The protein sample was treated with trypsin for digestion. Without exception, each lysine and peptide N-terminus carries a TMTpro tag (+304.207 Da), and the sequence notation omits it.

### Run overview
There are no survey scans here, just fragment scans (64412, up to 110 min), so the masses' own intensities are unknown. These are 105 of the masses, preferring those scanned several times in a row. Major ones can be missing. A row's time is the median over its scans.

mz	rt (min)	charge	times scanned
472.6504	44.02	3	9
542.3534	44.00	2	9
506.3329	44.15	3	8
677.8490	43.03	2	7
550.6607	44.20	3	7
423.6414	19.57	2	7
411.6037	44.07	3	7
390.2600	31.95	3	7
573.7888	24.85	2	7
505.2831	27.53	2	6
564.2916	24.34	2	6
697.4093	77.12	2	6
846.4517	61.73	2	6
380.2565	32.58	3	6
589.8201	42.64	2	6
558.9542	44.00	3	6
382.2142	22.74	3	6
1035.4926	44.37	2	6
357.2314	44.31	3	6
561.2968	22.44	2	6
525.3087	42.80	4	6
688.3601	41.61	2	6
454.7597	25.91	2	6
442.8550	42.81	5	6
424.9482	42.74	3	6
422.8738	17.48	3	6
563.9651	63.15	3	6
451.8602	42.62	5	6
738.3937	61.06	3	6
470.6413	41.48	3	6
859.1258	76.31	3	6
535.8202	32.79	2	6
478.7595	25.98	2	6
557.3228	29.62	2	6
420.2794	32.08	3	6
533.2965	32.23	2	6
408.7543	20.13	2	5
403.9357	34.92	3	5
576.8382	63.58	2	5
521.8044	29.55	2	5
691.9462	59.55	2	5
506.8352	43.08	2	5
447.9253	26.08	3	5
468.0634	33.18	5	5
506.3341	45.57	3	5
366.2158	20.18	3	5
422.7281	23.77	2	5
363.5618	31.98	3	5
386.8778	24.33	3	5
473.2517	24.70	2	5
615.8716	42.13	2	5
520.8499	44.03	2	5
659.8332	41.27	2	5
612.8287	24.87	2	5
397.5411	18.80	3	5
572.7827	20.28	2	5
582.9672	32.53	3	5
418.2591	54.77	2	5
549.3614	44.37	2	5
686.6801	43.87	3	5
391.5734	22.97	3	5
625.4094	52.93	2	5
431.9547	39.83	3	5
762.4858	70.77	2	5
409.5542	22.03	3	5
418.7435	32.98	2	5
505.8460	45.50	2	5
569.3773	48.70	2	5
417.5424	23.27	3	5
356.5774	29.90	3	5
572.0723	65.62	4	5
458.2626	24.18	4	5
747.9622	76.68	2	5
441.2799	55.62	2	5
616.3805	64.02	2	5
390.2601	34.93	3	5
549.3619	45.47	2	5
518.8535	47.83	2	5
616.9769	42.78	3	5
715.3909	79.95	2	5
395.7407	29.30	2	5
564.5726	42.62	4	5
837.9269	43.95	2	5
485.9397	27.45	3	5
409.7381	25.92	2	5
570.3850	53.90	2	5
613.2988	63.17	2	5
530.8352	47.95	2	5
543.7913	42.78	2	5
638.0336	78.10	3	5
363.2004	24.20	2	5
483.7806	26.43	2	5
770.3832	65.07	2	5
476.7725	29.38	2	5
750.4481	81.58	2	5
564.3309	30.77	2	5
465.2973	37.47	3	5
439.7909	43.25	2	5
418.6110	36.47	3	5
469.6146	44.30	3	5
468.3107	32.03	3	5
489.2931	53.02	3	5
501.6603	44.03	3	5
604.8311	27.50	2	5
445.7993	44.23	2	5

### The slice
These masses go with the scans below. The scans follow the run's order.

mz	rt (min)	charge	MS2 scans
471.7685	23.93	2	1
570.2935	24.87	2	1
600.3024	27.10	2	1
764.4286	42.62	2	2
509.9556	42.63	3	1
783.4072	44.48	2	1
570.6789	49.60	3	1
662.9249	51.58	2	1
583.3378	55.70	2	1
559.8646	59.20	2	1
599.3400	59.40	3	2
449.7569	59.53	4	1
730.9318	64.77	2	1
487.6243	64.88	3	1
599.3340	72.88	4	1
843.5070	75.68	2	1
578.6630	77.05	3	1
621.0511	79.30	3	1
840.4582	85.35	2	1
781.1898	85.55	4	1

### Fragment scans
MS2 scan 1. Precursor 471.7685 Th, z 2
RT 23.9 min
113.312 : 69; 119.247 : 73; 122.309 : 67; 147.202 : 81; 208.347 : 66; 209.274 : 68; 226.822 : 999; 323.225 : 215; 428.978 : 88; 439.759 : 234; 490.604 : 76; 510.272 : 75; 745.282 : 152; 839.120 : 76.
Shortlist: no reliable match

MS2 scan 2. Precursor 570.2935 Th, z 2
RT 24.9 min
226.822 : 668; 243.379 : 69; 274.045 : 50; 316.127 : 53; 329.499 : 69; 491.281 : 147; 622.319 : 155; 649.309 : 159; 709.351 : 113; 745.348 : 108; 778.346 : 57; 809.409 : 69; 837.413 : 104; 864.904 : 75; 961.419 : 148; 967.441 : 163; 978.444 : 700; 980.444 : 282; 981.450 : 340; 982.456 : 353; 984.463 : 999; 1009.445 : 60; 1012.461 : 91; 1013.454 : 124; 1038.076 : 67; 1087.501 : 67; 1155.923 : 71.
Shortlist:
- GEMSQQR: 85%
What each peak is: y(5) at 649.31 | y(6) at 778.35 | b(2) at 491.28 | b(3) at 622.32 | b(4) at 709.35 | b(5) at 837.41

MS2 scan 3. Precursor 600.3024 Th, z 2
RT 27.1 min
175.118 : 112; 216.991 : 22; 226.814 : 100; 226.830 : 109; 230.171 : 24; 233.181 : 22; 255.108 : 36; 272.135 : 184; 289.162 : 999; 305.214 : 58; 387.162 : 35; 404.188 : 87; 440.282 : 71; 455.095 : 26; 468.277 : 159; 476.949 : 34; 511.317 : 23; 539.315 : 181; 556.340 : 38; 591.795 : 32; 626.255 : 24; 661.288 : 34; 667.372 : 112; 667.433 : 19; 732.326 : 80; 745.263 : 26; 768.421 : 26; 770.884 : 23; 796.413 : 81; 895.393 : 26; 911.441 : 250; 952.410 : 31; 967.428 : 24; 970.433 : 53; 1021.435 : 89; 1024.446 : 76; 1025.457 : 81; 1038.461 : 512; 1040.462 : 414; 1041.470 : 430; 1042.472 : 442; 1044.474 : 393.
Shortlist:
- YAQEDNR: 99%
What each peak is: y(1) at 175.12 | y(2) at 289.16 | y(3) at 404.19 | y(5) at 661.29 | y(6) at 732.33 | b(1) at 468.28 | b(2) at 539.32 | b(3) at 667.37 | b(4) at 796.41 | b(5) at 911.44 | y(2)-NH3 at 272.14 | y(3)-NH3 at 387.16 | a(1) at 440.28 | a(2) at 511.32 | a(4) at 768.42 | whole tag at 305.21

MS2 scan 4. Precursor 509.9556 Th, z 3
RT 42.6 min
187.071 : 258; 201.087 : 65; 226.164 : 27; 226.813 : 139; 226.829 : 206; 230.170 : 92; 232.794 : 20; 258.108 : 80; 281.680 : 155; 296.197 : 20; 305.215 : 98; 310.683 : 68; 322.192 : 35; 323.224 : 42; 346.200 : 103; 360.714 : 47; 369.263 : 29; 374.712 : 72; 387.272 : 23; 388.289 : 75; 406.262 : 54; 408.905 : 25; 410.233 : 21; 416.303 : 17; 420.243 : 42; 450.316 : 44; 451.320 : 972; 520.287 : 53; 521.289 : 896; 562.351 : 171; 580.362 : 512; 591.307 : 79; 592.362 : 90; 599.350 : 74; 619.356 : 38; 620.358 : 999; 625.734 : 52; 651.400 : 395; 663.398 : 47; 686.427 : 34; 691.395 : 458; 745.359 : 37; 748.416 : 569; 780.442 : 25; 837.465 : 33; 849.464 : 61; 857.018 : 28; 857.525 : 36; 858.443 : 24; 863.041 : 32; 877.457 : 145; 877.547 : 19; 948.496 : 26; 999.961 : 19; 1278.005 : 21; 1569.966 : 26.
Shortlist:
- TDVAGEAEK: 99%
What each peak is: y(1) at 451.32 | y(1)++ at 226.16 | y(2) at 580.36 | y(3) at 651.40 | y(4) at 780.44 | y(5) at 837.47 | b(1) at 406.26 | b(2) at 521.29 | b(3) at 620.36 | b(4) at 691.40 | b(5) at 748.42 | b(6) at 877.46 | b(7) at 948.50 | y(2)-H2O at 562.35 | y(2)-H2O++ at 281.68 | y(5)-H2O++ at 410.23 | a(3) at 592.36 | a(4) at 663.40 | a(6) at 849.46 | internal-GE at 187.07 | internal-EA at 201.09 | internal-AGE at 258.11 | whole tag at 305.22

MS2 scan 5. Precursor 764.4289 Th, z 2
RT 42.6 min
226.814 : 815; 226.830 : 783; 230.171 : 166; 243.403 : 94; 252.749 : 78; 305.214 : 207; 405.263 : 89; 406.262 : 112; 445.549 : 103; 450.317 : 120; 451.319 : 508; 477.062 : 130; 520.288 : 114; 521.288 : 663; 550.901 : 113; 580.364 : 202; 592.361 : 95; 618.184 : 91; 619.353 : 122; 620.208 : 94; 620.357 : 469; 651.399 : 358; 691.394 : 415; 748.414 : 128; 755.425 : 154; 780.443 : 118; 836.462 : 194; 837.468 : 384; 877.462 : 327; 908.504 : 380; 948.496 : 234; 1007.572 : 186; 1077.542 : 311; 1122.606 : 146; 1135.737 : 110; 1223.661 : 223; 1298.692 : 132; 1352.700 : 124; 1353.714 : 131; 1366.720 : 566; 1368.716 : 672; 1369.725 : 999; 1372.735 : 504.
The same neutral mass as scan 4, in a different charge state and at about the same time. Recurring here: scan 4's b(5), b(6), b(7), y(1), y(2), y(3), y(4) and y(5).
Shortlist:
- TDVAGEAEK: 99%
What each peak is: y(1) at 451.32 | y(2) at 580.36 | y(3) at 651.40 | y(4) at 780.44 | y(5) at 837.47 | y(6) at 908.50 | y(7) at 1007.57 | y(8) at 1122.61 | b(1) at 406.26 | b(2) at 521.29 | b(3) at 620.36 | b(4) at 691.39 | b(5) at 748.41 | b(6) at 877.46 | b(7) at 948.50 | b(8) at 1077.54 | a(3) at 592.36 | prec-H2O++ at 755.43 | whole tag at 305.21

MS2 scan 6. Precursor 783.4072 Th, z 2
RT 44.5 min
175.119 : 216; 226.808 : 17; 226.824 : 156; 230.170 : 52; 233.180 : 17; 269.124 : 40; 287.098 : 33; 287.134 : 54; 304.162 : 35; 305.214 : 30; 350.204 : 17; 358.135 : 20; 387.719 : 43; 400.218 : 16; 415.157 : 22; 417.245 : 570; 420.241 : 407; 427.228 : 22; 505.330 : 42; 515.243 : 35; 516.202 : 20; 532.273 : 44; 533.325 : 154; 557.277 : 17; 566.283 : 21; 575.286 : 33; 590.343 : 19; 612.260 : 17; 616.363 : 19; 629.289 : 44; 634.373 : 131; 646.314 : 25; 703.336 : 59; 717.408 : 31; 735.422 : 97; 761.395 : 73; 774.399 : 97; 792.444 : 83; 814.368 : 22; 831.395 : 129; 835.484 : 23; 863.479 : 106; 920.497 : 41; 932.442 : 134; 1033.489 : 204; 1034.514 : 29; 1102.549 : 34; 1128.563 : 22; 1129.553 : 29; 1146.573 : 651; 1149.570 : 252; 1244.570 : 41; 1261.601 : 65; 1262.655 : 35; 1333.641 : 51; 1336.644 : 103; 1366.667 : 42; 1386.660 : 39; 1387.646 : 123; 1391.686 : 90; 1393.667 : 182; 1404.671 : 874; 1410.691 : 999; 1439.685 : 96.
Shortlist:
- DITTGAGNDIER: 99%
What each peak is: y(1) at 175.12 | y(2) at 304.16 | y(3) at 417.25 | y(4) at 532.27 | y(5) at 646.31 | y(6) at 703.34 | y(8) at 831.40 | y(9) at 932.44 | y(10) at 1033.49 | y(11) at 1146.57 | b(1) at 420.24 | b(2) at 533.33 | b(3) at 634.37 | b(4) at 735.42 | b(5) at 792.44 | b(6) at 863.48 | b(7) at 920.50 | b(9) at 1149.57 | b(10) at 1262.66 | b(11) at 1391.69 | y(2)-NH3 at 287.13 | y(3)-NH3 at 400.22 | y(4)-NH3 at 515.24 | y(5)-NH3 at 629.29 | y(8)-NH3 at 814.37 | y(11)-H2O at 1128.56 | y(11)-NH3 at 1129.55 | b(3)-H2O at 616.36 | b(4)-H2O at 717.41 | a(2) at 505.33 | a(6) at 835.48 | prec-H2O++ at 774.40 | internal-GND at 287.10 | internal-AGND at 358.14 | whole tag at 305.21

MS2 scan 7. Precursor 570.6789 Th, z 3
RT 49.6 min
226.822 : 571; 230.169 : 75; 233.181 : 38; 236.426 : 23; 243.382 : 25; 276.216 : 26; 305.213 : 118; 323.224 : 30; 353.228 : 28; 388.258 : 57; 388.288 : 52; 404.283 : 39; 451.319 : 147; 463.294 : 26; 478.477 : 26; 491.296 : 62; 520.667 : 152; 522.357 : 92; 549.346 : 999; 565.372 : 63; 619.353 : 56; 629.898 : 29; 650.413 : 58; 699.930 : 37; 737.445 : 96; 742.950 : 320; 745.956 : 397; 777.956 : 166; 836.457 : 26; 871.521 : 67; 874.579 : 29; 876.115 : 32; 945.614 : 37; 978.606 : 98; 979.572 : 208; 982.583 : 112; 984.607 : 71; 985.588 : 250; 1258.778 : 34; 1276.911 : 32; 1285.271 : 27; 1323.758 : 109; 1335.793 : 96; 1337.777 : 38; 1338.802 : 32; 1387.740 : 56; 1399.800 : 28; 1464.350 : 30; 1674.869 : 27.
Shortlist:
- M(+15.99)EALAVPAKR: 90%
What each peak is: y(4)++ at 388.26 | y(5) at 874.58 | y(6) at 945.61 | y(8)++ at 565.37 | y(9) at 1258.78 | y(9)++ at 629.90 | b(5) at 836.46 | b(6)-CH4SO at 871.52 | prec-CH4SO+++ at 549.35 | whole tag at 305.21

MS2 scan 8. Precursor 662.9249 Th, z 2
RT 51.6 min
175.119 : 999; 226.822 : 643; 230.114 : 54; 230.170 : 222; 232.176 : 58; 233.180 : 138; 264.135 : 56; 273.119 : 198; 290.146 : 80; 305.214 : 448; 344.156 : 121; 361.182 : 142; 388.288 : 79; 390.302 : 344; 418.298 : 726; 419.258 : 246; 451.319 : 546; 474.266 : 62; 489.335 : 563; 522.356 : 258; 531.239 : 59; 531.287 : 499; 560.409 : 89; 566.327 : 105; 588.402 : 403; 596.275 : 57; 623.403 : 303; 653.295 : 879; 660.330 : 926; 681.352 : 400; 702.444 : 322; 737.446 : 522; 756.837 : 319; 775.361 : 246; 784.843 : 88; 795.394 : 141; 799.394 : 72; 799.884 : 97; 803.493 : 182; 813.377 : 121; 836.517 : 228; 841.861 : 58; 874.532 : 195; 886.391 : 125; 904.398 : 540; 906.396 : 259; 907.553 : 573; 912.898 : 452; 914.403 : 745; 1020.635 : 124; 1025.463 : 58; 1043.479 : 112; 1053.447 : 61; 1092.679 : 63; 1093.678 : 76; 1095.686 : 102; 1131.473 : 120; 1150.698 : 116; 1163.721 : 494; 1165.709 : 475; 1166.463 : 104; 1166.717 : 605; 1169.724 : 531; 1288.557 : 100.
Shortlist:
- IAVNTAK: 99%
What each peak is: y(1) at 451.32 | y(2) at 522.36 | y(3) at 623.40 | y(4) at 737.45 | y(5) at 836.52 | y(6) at 907.55 | b(1) at 418.30 | b(2) at 489.34 | b(3) at 588.40 | b(4) at 702.44 | b(5) at 803.49 | b(6) at 874.53 | a(1) at 390.30 | a(3) at 560.41 | whole tag at 305.21
Likely interfering peptide: NFDNMREDEGLADR/3 at m/z 662.65, with y(1) at 175.12 | y(2) at 290.15 | y(3) at 361.18 | y(4) at 474.27 | y(5) at 531.29 | b(2) at 566.33 | y(6) at 660.33 | b(3) at 681.35 | y(7) at 775.36 | b(4) at 795.39 | y(8) at 904.40

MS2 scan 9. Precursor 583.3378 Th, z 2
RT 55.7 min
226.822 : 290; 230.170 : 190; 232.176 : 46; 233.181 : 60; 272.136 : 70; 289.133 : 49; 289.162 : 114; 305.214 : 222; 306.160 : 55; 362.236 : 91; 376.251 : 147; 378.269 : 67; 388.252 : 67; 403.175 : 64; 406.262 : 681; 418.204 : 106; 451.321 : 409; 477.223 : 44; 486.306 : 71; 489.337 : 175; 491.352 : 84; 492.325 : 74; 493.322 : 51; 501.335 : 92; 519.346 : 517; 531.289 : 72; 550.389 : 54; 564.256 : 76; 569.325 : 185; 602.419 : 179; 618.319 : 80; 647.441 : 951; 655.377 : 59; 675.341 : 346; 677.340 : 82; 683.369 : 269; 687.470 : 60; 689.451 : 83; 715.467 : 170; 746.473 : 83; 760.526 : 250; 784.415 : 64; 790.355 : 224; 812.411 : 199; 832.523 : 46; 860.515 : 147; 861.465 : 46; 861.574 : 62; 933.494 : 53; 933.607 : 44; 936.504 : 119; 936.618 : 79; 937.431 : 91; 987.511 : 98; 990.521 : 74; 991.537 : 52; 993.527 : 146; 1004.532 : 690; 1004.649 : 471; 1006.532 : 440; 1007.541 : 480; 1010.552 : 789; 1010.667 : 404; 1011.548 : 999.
Shortlist:
- ALLSGNMR: 90%
What each peak is: y(2) at 306.16 | y(4) at 477.22 | y(5) at 564.26 | y(6) at 677.34 | b(1) at 376.25 | b(2) at 489.34 | b(3) at 602.42 | b(4) at 689.45 | b(5) at 746.47 | b(6) at 860.52 | y(2)-NH3 at 289.13 | y(3)-NH3 at 403.18 | a(6) at 832.52 | whole tag at 305.21

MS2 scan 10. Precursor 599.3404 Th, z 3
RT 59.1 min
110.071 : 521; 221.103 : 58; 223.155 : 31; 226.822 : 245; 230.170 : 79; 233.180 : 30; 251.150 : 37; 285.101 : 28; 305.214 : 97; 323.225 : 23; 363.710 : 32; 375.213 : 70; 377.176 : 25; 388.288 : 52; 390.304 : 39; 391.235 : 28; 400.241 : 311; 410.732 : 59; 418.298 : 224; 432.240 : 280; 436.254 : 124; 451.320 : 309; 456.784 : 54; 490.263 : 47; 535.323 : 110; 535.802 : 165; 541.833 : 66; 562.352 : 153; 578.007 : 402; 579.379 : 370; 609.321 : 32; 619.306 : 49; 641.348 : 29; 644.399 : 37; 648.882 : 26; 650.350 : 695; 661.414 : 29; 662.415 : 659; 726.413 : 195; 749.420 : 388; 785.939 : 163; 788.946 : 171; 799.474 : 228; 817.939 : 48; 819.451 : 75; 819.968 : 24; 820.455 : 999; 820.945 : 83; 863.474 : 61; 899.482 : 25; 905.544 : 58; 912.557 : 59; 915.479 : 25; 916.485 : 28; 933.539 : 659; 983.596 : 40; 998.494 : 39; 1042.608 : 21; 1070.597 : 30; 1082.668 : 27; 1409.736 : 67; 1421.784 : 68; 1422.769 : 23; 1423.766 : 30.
Shortlist:
- MVDVALHM(+15.99)QK: 99%
What each peak is: y(1) at 451.32 | y(2) at 579.38 | y(3) at 726.41 | y(3)++ at 363.71 | y(4) at 863.47 | y(4)++ at 432.24 | b(1) at 436.25 | b(2) at 535.32 | b(3) at 650.35 | b(4) at 749.42 | b(5) at 820.46 | b(6) at 933.54 | b(7) at 1070.60 | b(7)++ at 535.80 | b(8)++ at 609.32 | y(2)-NH3 at 562.35 | y(3)-CH4SO at 662.42 | y(4)-CH4SO at 799.47 | y(4)-CH4SO++ at 400.24 | y(5)-CH4SO at 912.56 | y(6)-CH4SO at 983.60 | y(7)-CH4SO at 1082.67 | a(6) at 905.54 | a(7) at 1042.61 | prec-CH4SO+++ at 578.01 | internal-LH-CO at 223.16 | internal-LH at 251.15 | internal-HM(+15.99) at 285.10 | H immonium at 110.07 | whole tag at 305.21

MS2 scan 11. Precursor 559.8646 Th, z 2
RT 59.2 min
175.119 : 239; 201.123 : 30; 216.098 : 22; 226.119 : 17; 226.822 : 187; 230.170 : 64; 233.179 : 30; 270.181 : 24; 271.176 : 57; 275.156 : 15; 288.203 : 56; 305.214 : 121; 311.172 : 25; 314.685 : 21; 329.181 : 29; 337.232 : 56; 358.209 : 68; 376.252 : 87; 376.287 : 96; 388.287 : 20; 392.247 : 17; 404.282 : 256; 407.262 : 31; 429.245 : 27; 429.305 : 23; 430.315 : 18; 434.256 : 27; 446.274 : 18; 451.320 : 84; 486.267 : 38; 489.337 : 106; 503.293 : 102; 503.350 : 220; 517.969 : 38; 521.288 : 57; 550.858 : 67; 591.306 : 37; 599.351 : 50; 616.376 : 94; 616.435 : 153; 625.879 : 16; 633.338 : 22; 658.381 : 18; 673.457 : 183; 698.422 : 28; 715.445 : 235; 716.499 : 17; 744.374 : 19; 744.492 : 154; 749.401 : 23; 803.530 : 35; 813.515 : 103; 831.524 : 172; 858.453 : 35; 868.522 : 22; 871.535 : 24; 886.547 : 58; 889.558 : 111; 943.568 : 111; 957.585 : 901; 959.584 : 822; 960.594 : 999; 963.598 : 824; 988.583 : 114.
Shortlist:
- VVIGASIR: 99%
What each peak is: y(1) at 175.12 | y(2) at 288.20 | y(4) at 446.27 | y(5) at 503.29 | y(6) at 616.38 | y(7) at 715.45 | b(1) at 404.28 | b(2) at 503.35 | b(3) at 616.44 | b(4) at 673.46 | b(5) at 744.49 | b(6) at 831.52 | y(2)-NH3 at 271.18 | y(3)-NH3 at 358.21 | y(4)-NH3 at 429.25 | y(5)-NH3 at 486.27 | y(6)-NH3 at 599.35 | y(7)-NH3 at 698.42 | b(6)-H2O at 813.52 | a(1) at 376.29 | a(5) at 716.50 | a(6) at 803.53 | prec-H2O++ at 550.86 | internal-GAS at 216.10 | internal-VIG at 270.18 | internal-IGAS at 329.18 | whole tag at 305.21

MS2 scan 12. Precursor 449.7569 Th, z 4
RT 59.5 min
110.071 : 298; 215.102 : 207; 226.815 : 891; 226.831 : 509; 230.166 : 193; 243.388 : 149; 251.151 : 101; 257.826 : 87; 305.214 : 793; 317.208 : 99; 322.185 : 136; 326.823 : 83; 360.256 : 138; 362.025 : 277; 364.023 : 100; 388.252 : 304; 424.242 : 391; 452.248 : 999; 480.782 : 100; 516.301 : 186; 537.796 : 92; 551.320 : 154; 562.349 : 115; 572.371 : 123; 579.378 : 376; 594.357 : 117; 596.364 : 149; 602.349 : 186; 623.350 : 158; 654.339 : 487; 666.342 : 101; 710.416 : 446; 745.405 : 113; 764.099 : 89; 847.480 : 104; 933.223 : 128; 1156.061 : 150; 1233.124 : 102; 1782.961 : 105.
Shortlist:
- M(+15.99)VDVALHMQK: 99%
What each peak is: y(2) at 579.38 | y(3) at 710.42 | y(4) at 847.48 | y(4)++ at 424.24 | y(5)++ at 480.78 | y(6)++ at 516.30 | y(8)++ at 623.35 | b(1) at 452.25 | b(2) at 551.32 | b(3) at 666.34 | y(2)-NH3 at 562.35 | b(3)-CH4SO at 602.35 | internal-ALH at 322.19 | H immonium at 110.07 | whole tag at 305.21

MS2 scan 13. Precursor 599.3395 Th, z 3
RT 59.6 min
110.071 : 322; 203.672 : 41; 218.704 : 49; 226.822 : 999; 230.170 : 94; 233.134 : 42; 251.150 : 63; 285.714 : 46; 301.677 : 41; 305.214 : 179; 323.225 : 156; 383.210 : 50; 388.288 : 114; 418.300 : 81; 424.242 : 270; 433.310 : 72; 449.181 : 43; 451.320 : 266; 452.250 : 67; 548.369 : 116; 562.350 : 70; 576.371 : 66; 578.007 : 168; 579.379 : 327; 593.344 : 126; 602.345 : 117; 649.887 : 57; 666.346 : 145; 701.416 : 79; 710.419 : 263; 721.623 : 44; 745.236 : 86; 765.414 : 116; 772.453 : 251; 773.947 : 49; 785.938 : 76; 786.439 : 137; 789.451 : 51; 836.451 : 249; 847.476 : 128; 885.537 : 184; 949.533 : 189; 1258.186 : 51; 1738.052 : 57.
Same neutral mass as scan 12, at another charge and at about the same time. Shared peaks include that scan's b(1), b(3), y(2), y(3), y(4) and y(4)++.
Shortlist:
- M(+15.99)VDVALHMQK: 99%
What each peak is: y(1) at 451.32 | y(2) at 579.38 | y(3) at 710.42 | y(4) at 847.48 | y(4)++ at 424.24 | b(1) at 452.25 | b(3) at 666.35 | b(4) at 765.41 | b(5) at 836.45 | b(6) at 949.53 | y(1)-H2O at 433.31 | y(2)-NH3 at 562.35 | b(3)-CH4SO at 602.35 | b(4)-CH4SO at 701.42 | b(5)-CH4SO at 772.45 | b(6)-CH4SO at 885.54 | prec-CH4SO+++ at 578.01 | internal-LH at 251.15 | H immonium at 110.07 | whole tag at 305.21

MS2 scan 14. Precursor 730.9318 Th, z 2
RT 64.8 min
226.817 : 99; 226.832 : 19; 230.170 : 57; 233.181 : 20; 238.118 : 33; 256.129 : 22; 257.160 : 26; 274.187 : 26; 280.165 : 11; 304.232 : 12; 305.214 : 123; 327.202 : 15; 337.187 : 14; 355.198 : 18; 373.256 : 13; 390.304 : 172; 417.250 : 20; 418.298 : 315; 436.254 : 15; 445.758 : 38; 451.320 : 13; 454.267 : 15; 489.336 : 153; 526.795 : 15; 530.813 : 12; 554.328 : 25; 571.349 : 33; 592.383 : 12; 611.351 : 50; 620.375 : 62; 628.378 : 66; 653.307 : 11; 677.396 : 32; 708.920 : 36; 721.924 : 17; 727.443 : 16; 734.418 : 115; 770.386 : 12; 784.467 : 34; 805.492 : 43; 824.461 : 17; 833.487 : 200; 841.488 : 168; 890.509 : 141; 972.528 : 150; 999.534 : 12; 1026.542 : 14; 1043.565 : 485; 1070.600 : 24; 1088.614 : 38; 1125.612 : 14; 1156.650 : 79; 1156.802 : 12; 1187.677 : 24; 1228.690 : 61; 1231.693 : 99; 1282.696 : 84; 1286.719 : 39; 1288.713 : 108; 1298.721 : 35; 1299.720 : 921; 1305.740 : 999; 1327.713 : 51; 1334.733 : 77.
Shortlist:
- IAMGGVGPTVVR: 99%
What each peak is: y(2) at 274.19 | y(3) at 373.26 | y(6) at 628.38 | y(7) at 727.44 | y(8) at 784.47 | y(9) at 841.49 | y(10) at 972.53 | y(11) at 1043.57 | b(1) at 418.30 | b(2) at 489.34 | b(3) at 620.38 | b(4) at 677.40 | b(5) at 734.42 | b(6) at 833.49 | b(7) at 890.51 | b(9) at 1088.61 | b(10) at 1187.68 | y(2)-NH3 at 257.16 | y(5)-NH3 at 554.33 | y(6)-NH3 at 611.35 | y(9)-NH3 at 824.46 | y(11)-NH3 at 1026.54 | b(9)-H2O at 1070.60 | a(1) at 390.30 | a(3) at 592.38 | a(6) at 805.49 | prec-H2O++ at 721.92 | internal-GPT-H2O at 238.12 | internal-GPT at 256.13 | internal-VGPT at 355.20 | whole tag at 305.21

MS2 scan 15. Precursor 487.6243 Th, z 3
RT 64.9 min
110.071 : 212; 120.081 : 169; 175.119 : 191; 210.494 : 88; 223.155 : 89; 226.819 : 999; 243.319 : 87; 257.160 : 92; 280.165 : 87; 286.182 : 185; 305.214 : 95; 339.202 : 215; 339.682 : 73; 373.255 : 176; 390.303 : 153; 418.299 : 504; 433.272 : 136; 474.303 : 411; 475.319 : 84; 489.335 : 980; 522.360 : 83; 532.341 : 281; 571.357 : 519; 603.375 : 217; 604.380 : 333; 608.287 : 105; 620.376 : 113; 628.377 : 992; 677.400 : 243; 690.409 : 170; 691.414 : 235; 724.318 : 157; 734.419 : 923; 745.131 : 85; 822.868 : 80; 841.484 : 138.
The same neutral mass as scan 14, at another charge and at about the same time. Shared peaks include that scan's b(1), b(2), b(3), b(4), b(5), y(3), y(6) and y(9).
Shortlist:
- IAMGGVGPTVVR: 99%
What each peak is: y(1) at 175.12 | y(3) at 373.26 | y(4) at 474.30 | y(5) at 571.36 | y(5)++ at 286.18 | y(6) at 628.38 | y(9) at 841.48 | b(1) at 418.30 | b(2) at 489.34 | b(3) at 620.38 | b(4) at 677.40 | b(5) at 734.42 | y(2)-NH3 at 257.16 | a(1) at 390.30 | whole tag at 305.21

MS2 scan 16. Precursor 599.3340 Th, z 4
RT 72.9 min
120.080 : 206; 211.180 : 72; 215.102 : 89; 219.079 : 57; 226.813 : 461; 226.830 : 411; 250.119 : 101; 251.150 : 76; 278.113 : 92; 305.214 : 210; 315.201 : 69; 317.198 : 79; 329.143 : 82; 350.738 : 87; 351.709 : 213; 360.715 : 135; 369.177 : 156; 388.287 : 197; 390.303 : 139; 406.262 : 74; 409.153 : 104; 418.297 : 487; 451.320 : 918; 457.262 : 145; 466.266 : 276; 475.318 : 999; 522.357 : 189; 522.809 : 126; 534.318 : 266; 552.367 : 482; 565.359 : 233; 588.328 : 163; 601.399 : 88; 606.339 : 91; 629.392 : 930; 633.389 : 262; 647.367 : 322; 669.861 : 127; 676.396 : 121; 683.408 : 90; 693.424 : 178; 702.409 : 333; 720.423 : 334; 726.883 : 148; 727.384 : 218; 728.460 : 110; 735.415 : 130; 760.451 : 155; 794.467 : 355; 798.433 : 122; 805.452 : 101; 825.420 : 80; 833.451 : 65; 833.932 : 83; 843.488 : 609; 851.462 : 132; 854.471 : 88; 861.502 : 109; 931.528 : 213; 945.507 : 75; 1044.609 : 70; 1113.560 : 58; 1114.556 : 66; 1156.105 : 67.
Shortlist:
- LGPGVDVNYMLHTQNK: 99%
What each peak is: y(1) at 451.32 | y(2) at 565.36 | y(3) at 693.42 | y(4) at 794.47 | y(5) at 931.53 | y(5)++ at 466.27 | y(6) at 1044.61 | y(6)++ at 522.81 | y(7)++ at 588.33 | y(8)++ at 669.86 | y(9)++ at 726.88 | y(11)++ at 833.93 | b(1) at 418.30 | b(2) at 475.32 | b(4) at 629.39 | b(5) at 728.46 | b(6) at 843.49 | y(3)-NH3 at 676.40 | y(5)-H2O++ at 457.26 | y(11)-NH3++ at 825.42 | a(1) at 390.30 | a(4) at 601.40 | internal-VD at 215.10 | internal-NY-CO at 250.12 | internal-LH at 251.15 | internal-NY at 278.11 | internal-DVN at 329.14 | internal-PGVD at 369.18 | internal-NYM at 409.15 | whole tag at 305.21 | y(9)++ iso1 at 727.38
Likely interfering peptide: TQVSMFDMTK/3 at m/z 599.32, with b(2) at 534.32 | y(2) at 552.37 | b(3) at 633.39 | y(3) at 683.41 | b(4) at 720.42 | y(4) at 798.43 | b(5) at 851.46 | y(5) at 945.51 | b(7) at 1113.56

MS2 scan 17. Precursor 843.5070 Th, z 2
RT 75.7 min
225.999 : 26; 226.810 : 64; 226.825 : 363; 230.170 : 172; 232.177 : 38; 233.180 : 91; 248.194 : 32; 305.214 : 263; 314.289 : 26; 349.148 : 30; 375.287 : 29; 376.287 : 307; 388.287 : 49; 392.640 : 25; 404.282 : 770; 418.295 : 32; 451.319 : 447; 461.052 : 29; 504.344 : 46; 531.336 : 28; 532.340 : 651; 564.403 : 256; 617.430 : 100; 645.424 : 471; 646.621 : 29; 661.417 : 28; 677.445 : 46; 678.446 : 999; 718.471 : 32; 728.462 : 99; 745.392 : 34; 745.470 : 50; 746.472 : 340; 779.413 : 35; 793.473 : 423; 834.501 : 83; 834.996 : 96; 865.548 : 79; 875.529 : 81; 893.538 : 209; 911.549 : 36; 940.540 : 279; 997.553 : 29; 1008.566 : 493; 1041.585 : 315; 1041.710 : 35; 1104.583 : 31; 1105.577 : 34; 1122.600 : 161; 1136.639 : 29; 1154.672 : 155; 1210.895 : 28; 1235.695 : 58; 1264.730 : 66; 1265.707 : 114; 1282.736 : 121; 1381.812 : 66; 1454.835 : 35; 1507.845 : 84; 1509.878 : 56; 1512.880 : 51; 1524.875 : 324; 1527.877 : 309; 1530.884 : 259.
Shortlist:
- VQLTFN(+0.98)NLK: 85%
- VQITFN(+0.98)NLK: 15%
What each peak is (first sequence): y(1) at 451.32 | y(2) at 564.40 | y(3) at 678.45 | y(4) at 793.47 | y(5) at 940.54 | y(6) at 1041.59 | y(7) at 1154.67 | y(8) at 1282.74 | b(1) at 404.28 | b(2) at 532.34 | b(3) at 645.42 | b(4) at 746.47 | b(5) at 893.54 | b(6) at 1008.57 | b(7) at 1122.60 | b(8) at 1235.70 | y(3)-NH3 at 661.42 | y(8)-H2O at 1264.73 | y(8)-NH3 at 1265.71 | b(4)-H2O at 728.46 | b(5)-H2O at 875.53 | b(7)-NH3 at 1105.58 | a(1) at 376.29 | a(2) at 504.34 | a(3) at 617.43 | a(5) at 865.55 | prec-H2O++ at 834.50 | prec-NH3++ at 835.00 | whole tag at 305.21

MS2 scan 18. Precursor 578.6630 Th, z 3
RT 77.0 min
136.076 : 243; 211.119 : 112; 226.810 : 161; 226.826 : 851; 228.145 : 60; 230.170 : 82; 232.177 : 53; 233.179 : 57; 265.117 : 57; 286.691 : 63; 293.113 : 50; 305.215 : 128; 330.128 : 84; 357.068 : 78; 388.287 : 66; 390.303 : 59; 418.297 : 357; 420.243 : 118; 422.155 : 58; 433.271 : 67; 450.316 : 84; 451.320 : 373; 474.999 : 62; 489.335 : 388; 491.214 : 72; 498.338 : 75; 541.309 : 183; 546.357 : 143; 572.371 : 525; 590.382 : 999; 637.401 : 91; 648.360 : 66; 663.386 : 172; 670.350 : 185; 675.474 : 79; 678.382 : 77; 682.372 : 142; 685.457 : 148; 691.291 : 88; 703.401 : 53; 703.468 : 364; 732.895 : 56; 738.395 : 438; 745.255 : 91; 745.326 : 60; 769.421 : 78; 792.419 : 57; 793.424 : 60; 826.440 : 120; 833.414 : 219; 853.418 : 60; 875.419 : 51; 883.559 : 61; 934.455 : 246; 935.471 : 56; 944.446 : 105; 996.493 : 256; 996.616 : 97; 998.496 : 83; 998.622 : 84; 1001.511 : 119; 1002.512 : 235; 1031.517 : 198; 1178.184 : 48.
Shortlist:
- LATLPTYEE(-18.01)AIAR: 30%
What each peak is: y(5) at 541.31 | y(6) at 670.35 | y(7) at 833.41 | y(8) at 934.46 | y(9) at 1031.52 | b(1) at 418.30 | b(2) at 489.34 | b(3) at 590.38 | b(4) at 703.47 | y(2)-H2O at 228.15 | b(3)-H2O at 572.37 | b(4)-H2O at 685.46 | b(6)-H2O at 883.56 | a(1) at 390.30 | a(4) at 675.47 | internal-TY at 265.12 | internal-YE at 293.11 | internal-PTYE at 491.21 | Y immonium at 136.08 | whole tag at 305.22

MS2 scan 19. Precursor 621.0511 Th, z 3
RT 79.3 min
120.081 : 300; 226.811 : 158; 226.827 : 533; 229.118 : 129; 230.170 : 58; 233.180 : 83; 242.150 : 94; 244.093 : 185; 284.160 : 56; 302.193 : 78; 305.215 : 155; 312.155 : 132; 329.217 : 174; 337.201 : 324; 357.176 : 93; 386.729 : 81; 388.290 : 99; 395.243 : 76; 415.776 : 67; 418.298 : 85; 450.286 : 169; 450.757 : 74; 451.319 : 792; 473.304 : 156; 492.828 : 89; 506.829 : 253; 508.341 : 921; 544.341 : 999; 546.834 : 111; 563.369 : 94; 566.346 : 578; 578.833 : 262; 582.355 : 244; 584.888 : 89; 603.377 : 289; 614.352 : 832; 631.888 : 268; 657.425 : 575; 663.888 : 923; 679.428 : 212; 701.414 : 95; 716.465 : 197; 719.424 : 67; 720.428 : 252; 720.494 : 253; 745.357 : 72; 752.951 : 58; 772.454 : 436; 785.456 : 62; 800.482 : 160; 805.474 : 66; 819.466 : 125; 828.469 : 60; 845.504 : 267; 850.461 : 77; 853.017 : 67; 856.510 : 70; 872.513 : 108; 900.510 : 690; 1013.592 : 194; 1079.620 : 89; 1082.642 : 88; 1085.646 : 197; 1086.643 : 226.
Shortlist:
- PAAIDQLQVLGK: 99%
What each peak is: y(1) at 451.32 | y(2) at 508.34 | y(4) at 720.49 | b(2) at 473.30 | b(3) at 544.34 | b(4) at 657.43 | b(5) at 772.45 | b(6) at 900.51 | b(7) at 1013.59 | a(6) at 872.51 | internal-IDQ at 357.18 | whole tag at 305.22

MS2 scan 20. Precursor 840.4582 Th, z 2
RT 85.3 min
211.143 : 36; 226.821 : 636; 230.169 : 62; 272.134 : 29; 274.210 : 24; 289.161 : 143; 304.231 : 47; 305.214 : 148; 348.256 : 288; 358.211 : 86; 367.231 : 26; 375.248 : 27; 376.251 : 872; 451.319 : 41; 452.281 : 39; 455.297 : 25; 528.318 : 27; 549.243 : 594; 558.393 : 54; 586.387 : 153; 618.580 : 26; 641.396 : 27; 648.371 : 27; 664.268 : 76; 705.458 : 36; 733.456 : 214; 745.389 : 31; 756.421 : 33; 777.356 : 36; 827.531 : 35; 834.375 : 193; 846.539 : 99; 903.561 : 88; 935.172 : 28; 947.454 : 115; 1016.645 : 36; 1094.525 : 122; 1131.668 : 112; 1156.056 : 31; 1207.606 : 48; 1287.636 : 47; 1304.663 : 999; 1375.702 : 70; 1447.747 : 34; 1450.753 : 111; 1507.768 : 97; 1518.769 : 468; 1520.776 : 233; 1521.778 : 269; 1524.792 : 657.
Shortlist:
- APLFIGIDMEGGR: 99%
What each peak is: y(3) at 289.16 | y(5) at 549.24 | y(6) at 664.27 | y(7) at 777.36 | y(8) at 834.38 | y(9) at 947.45 | y(10) at 1094.53 | y(11) at 1207.61 | y(12) at 1304.66 | b(1) at 376.25 | b(3) at 586.39 | b(4) at 733.46 | b(5) at 846.54 | b(6) at 903.56 | b(7) at 1016.65 | b(8) at 1131.67 | y(3)-NH3 at 272.13 | y(12)-NH3 at 1287.64 | b(2)-H2O at 455.30 | a(1) at 348.26 | a(3) at 558.39 | a(4) at 705.46 | internal-PL at 211.14 | internal-PLF at 358.21 | internal-PLFIG at 528.32 | internal-PLFIGI at 641.40 | whole tag at 305.21

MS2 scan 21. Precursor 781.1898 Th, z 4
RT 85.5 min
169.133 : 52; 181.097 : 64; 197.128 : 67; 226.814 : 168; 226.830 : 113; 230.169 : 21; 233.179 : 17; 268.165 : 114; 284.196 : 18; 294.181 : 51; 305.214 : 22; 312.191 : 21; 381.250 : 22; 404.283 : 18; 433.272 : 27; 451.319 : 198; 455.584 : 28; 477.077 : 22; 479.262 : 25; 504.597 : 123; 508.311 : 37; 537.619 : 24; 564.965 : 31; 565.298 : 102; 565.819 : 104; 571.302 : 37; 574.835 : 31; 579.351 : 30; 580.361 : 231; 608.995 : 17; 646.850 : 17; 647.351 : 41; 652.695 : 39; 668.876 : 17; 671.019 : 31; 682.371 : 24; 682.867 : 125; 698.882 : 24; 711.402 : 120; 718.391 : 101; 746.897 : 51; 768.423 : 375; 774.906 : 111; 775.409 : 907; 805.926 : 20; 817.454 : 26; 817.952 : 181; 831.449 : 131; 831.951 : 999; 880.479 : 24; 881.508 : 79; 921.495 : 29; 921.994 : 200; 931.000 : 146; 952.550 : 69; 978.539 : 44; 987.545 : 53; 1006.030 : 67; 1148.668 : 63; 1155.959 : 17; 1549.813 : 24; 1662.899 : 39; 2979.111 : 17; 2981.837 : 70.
Shortlist:
- YKDDYAAGGIPTLPVALGMEK: 99%
What each peak is: y(1) at 451.32 | y(2) at 580.36 | y(3) at 711.40 | y(4) at 768.42 | y(5) at 881.51 | y(6) at 952.55 | y(8) at 1148.67 | y(8)++ at 574.84 | b(3)++ at 508.31 | b(4)++ at 565.82 | b(5)++ at 647.35 | b(6)++ at 682.87 | b(7)++ at 718.39 | b(8)++ at 746.90 | b(9) at 1549.81 | b(9)++ at 775.41 | b(10) at 1662.90 | b(10)++ at 831.95 | b(11)++ at 880.48 | b(12)++ at 931.00 | b(13)++ at 987.55 | b(12)-H2O++ at 921.99 | b(13)-H2O++ at 978.54 | internal-PV-CO at 169.13 | internal-PV at 197.13 | internal-GIP at 268.17 | internal-VAL at 284.20 | internal-IPT-H2O at 294.18 | internal-IPT at 312.19 | internal-LPVA at 381.25 | internal-PTLPVA at 579.35 | whole tag at 305.21

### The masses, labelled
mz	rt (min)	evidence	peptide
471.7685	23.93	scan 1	unlabelled
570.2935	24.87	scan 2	GEMSQQR
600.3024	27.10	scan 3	YAQEDNR
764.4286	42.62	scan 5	TDVAGEAEK
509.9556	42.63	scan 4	TDVAGEAEK
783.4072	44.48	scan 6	DITTGAGNDIER
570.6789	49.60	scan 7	M(+15.99)EALAVPAKR
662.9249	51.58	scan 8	IAVNTAK
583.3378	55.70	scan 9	ALLSGNMR
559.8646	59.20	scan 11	VVIGASIR
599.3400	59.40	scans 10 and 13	MVDVALHM(+15.99)QK
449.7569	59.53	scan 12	M(+15.99)VDVALHMQK
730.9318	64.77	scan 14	IAMGGVGPTVVR
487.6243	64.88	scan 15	IAMGGVGPTVVR
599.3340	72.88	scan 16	LGPGVDVNYMLHTQNK
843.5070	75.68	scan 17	VQLTFN(+0.98)NLK
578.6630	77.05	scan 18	LATLPTYEE(-18.01)AIAR (only a guess)
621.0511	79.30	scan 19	PAAIDQLQVLGK
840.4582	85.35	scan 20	APLFIGIDMEGGR
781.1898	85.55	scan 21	YKDDYAAGGIPTLPVALGMEK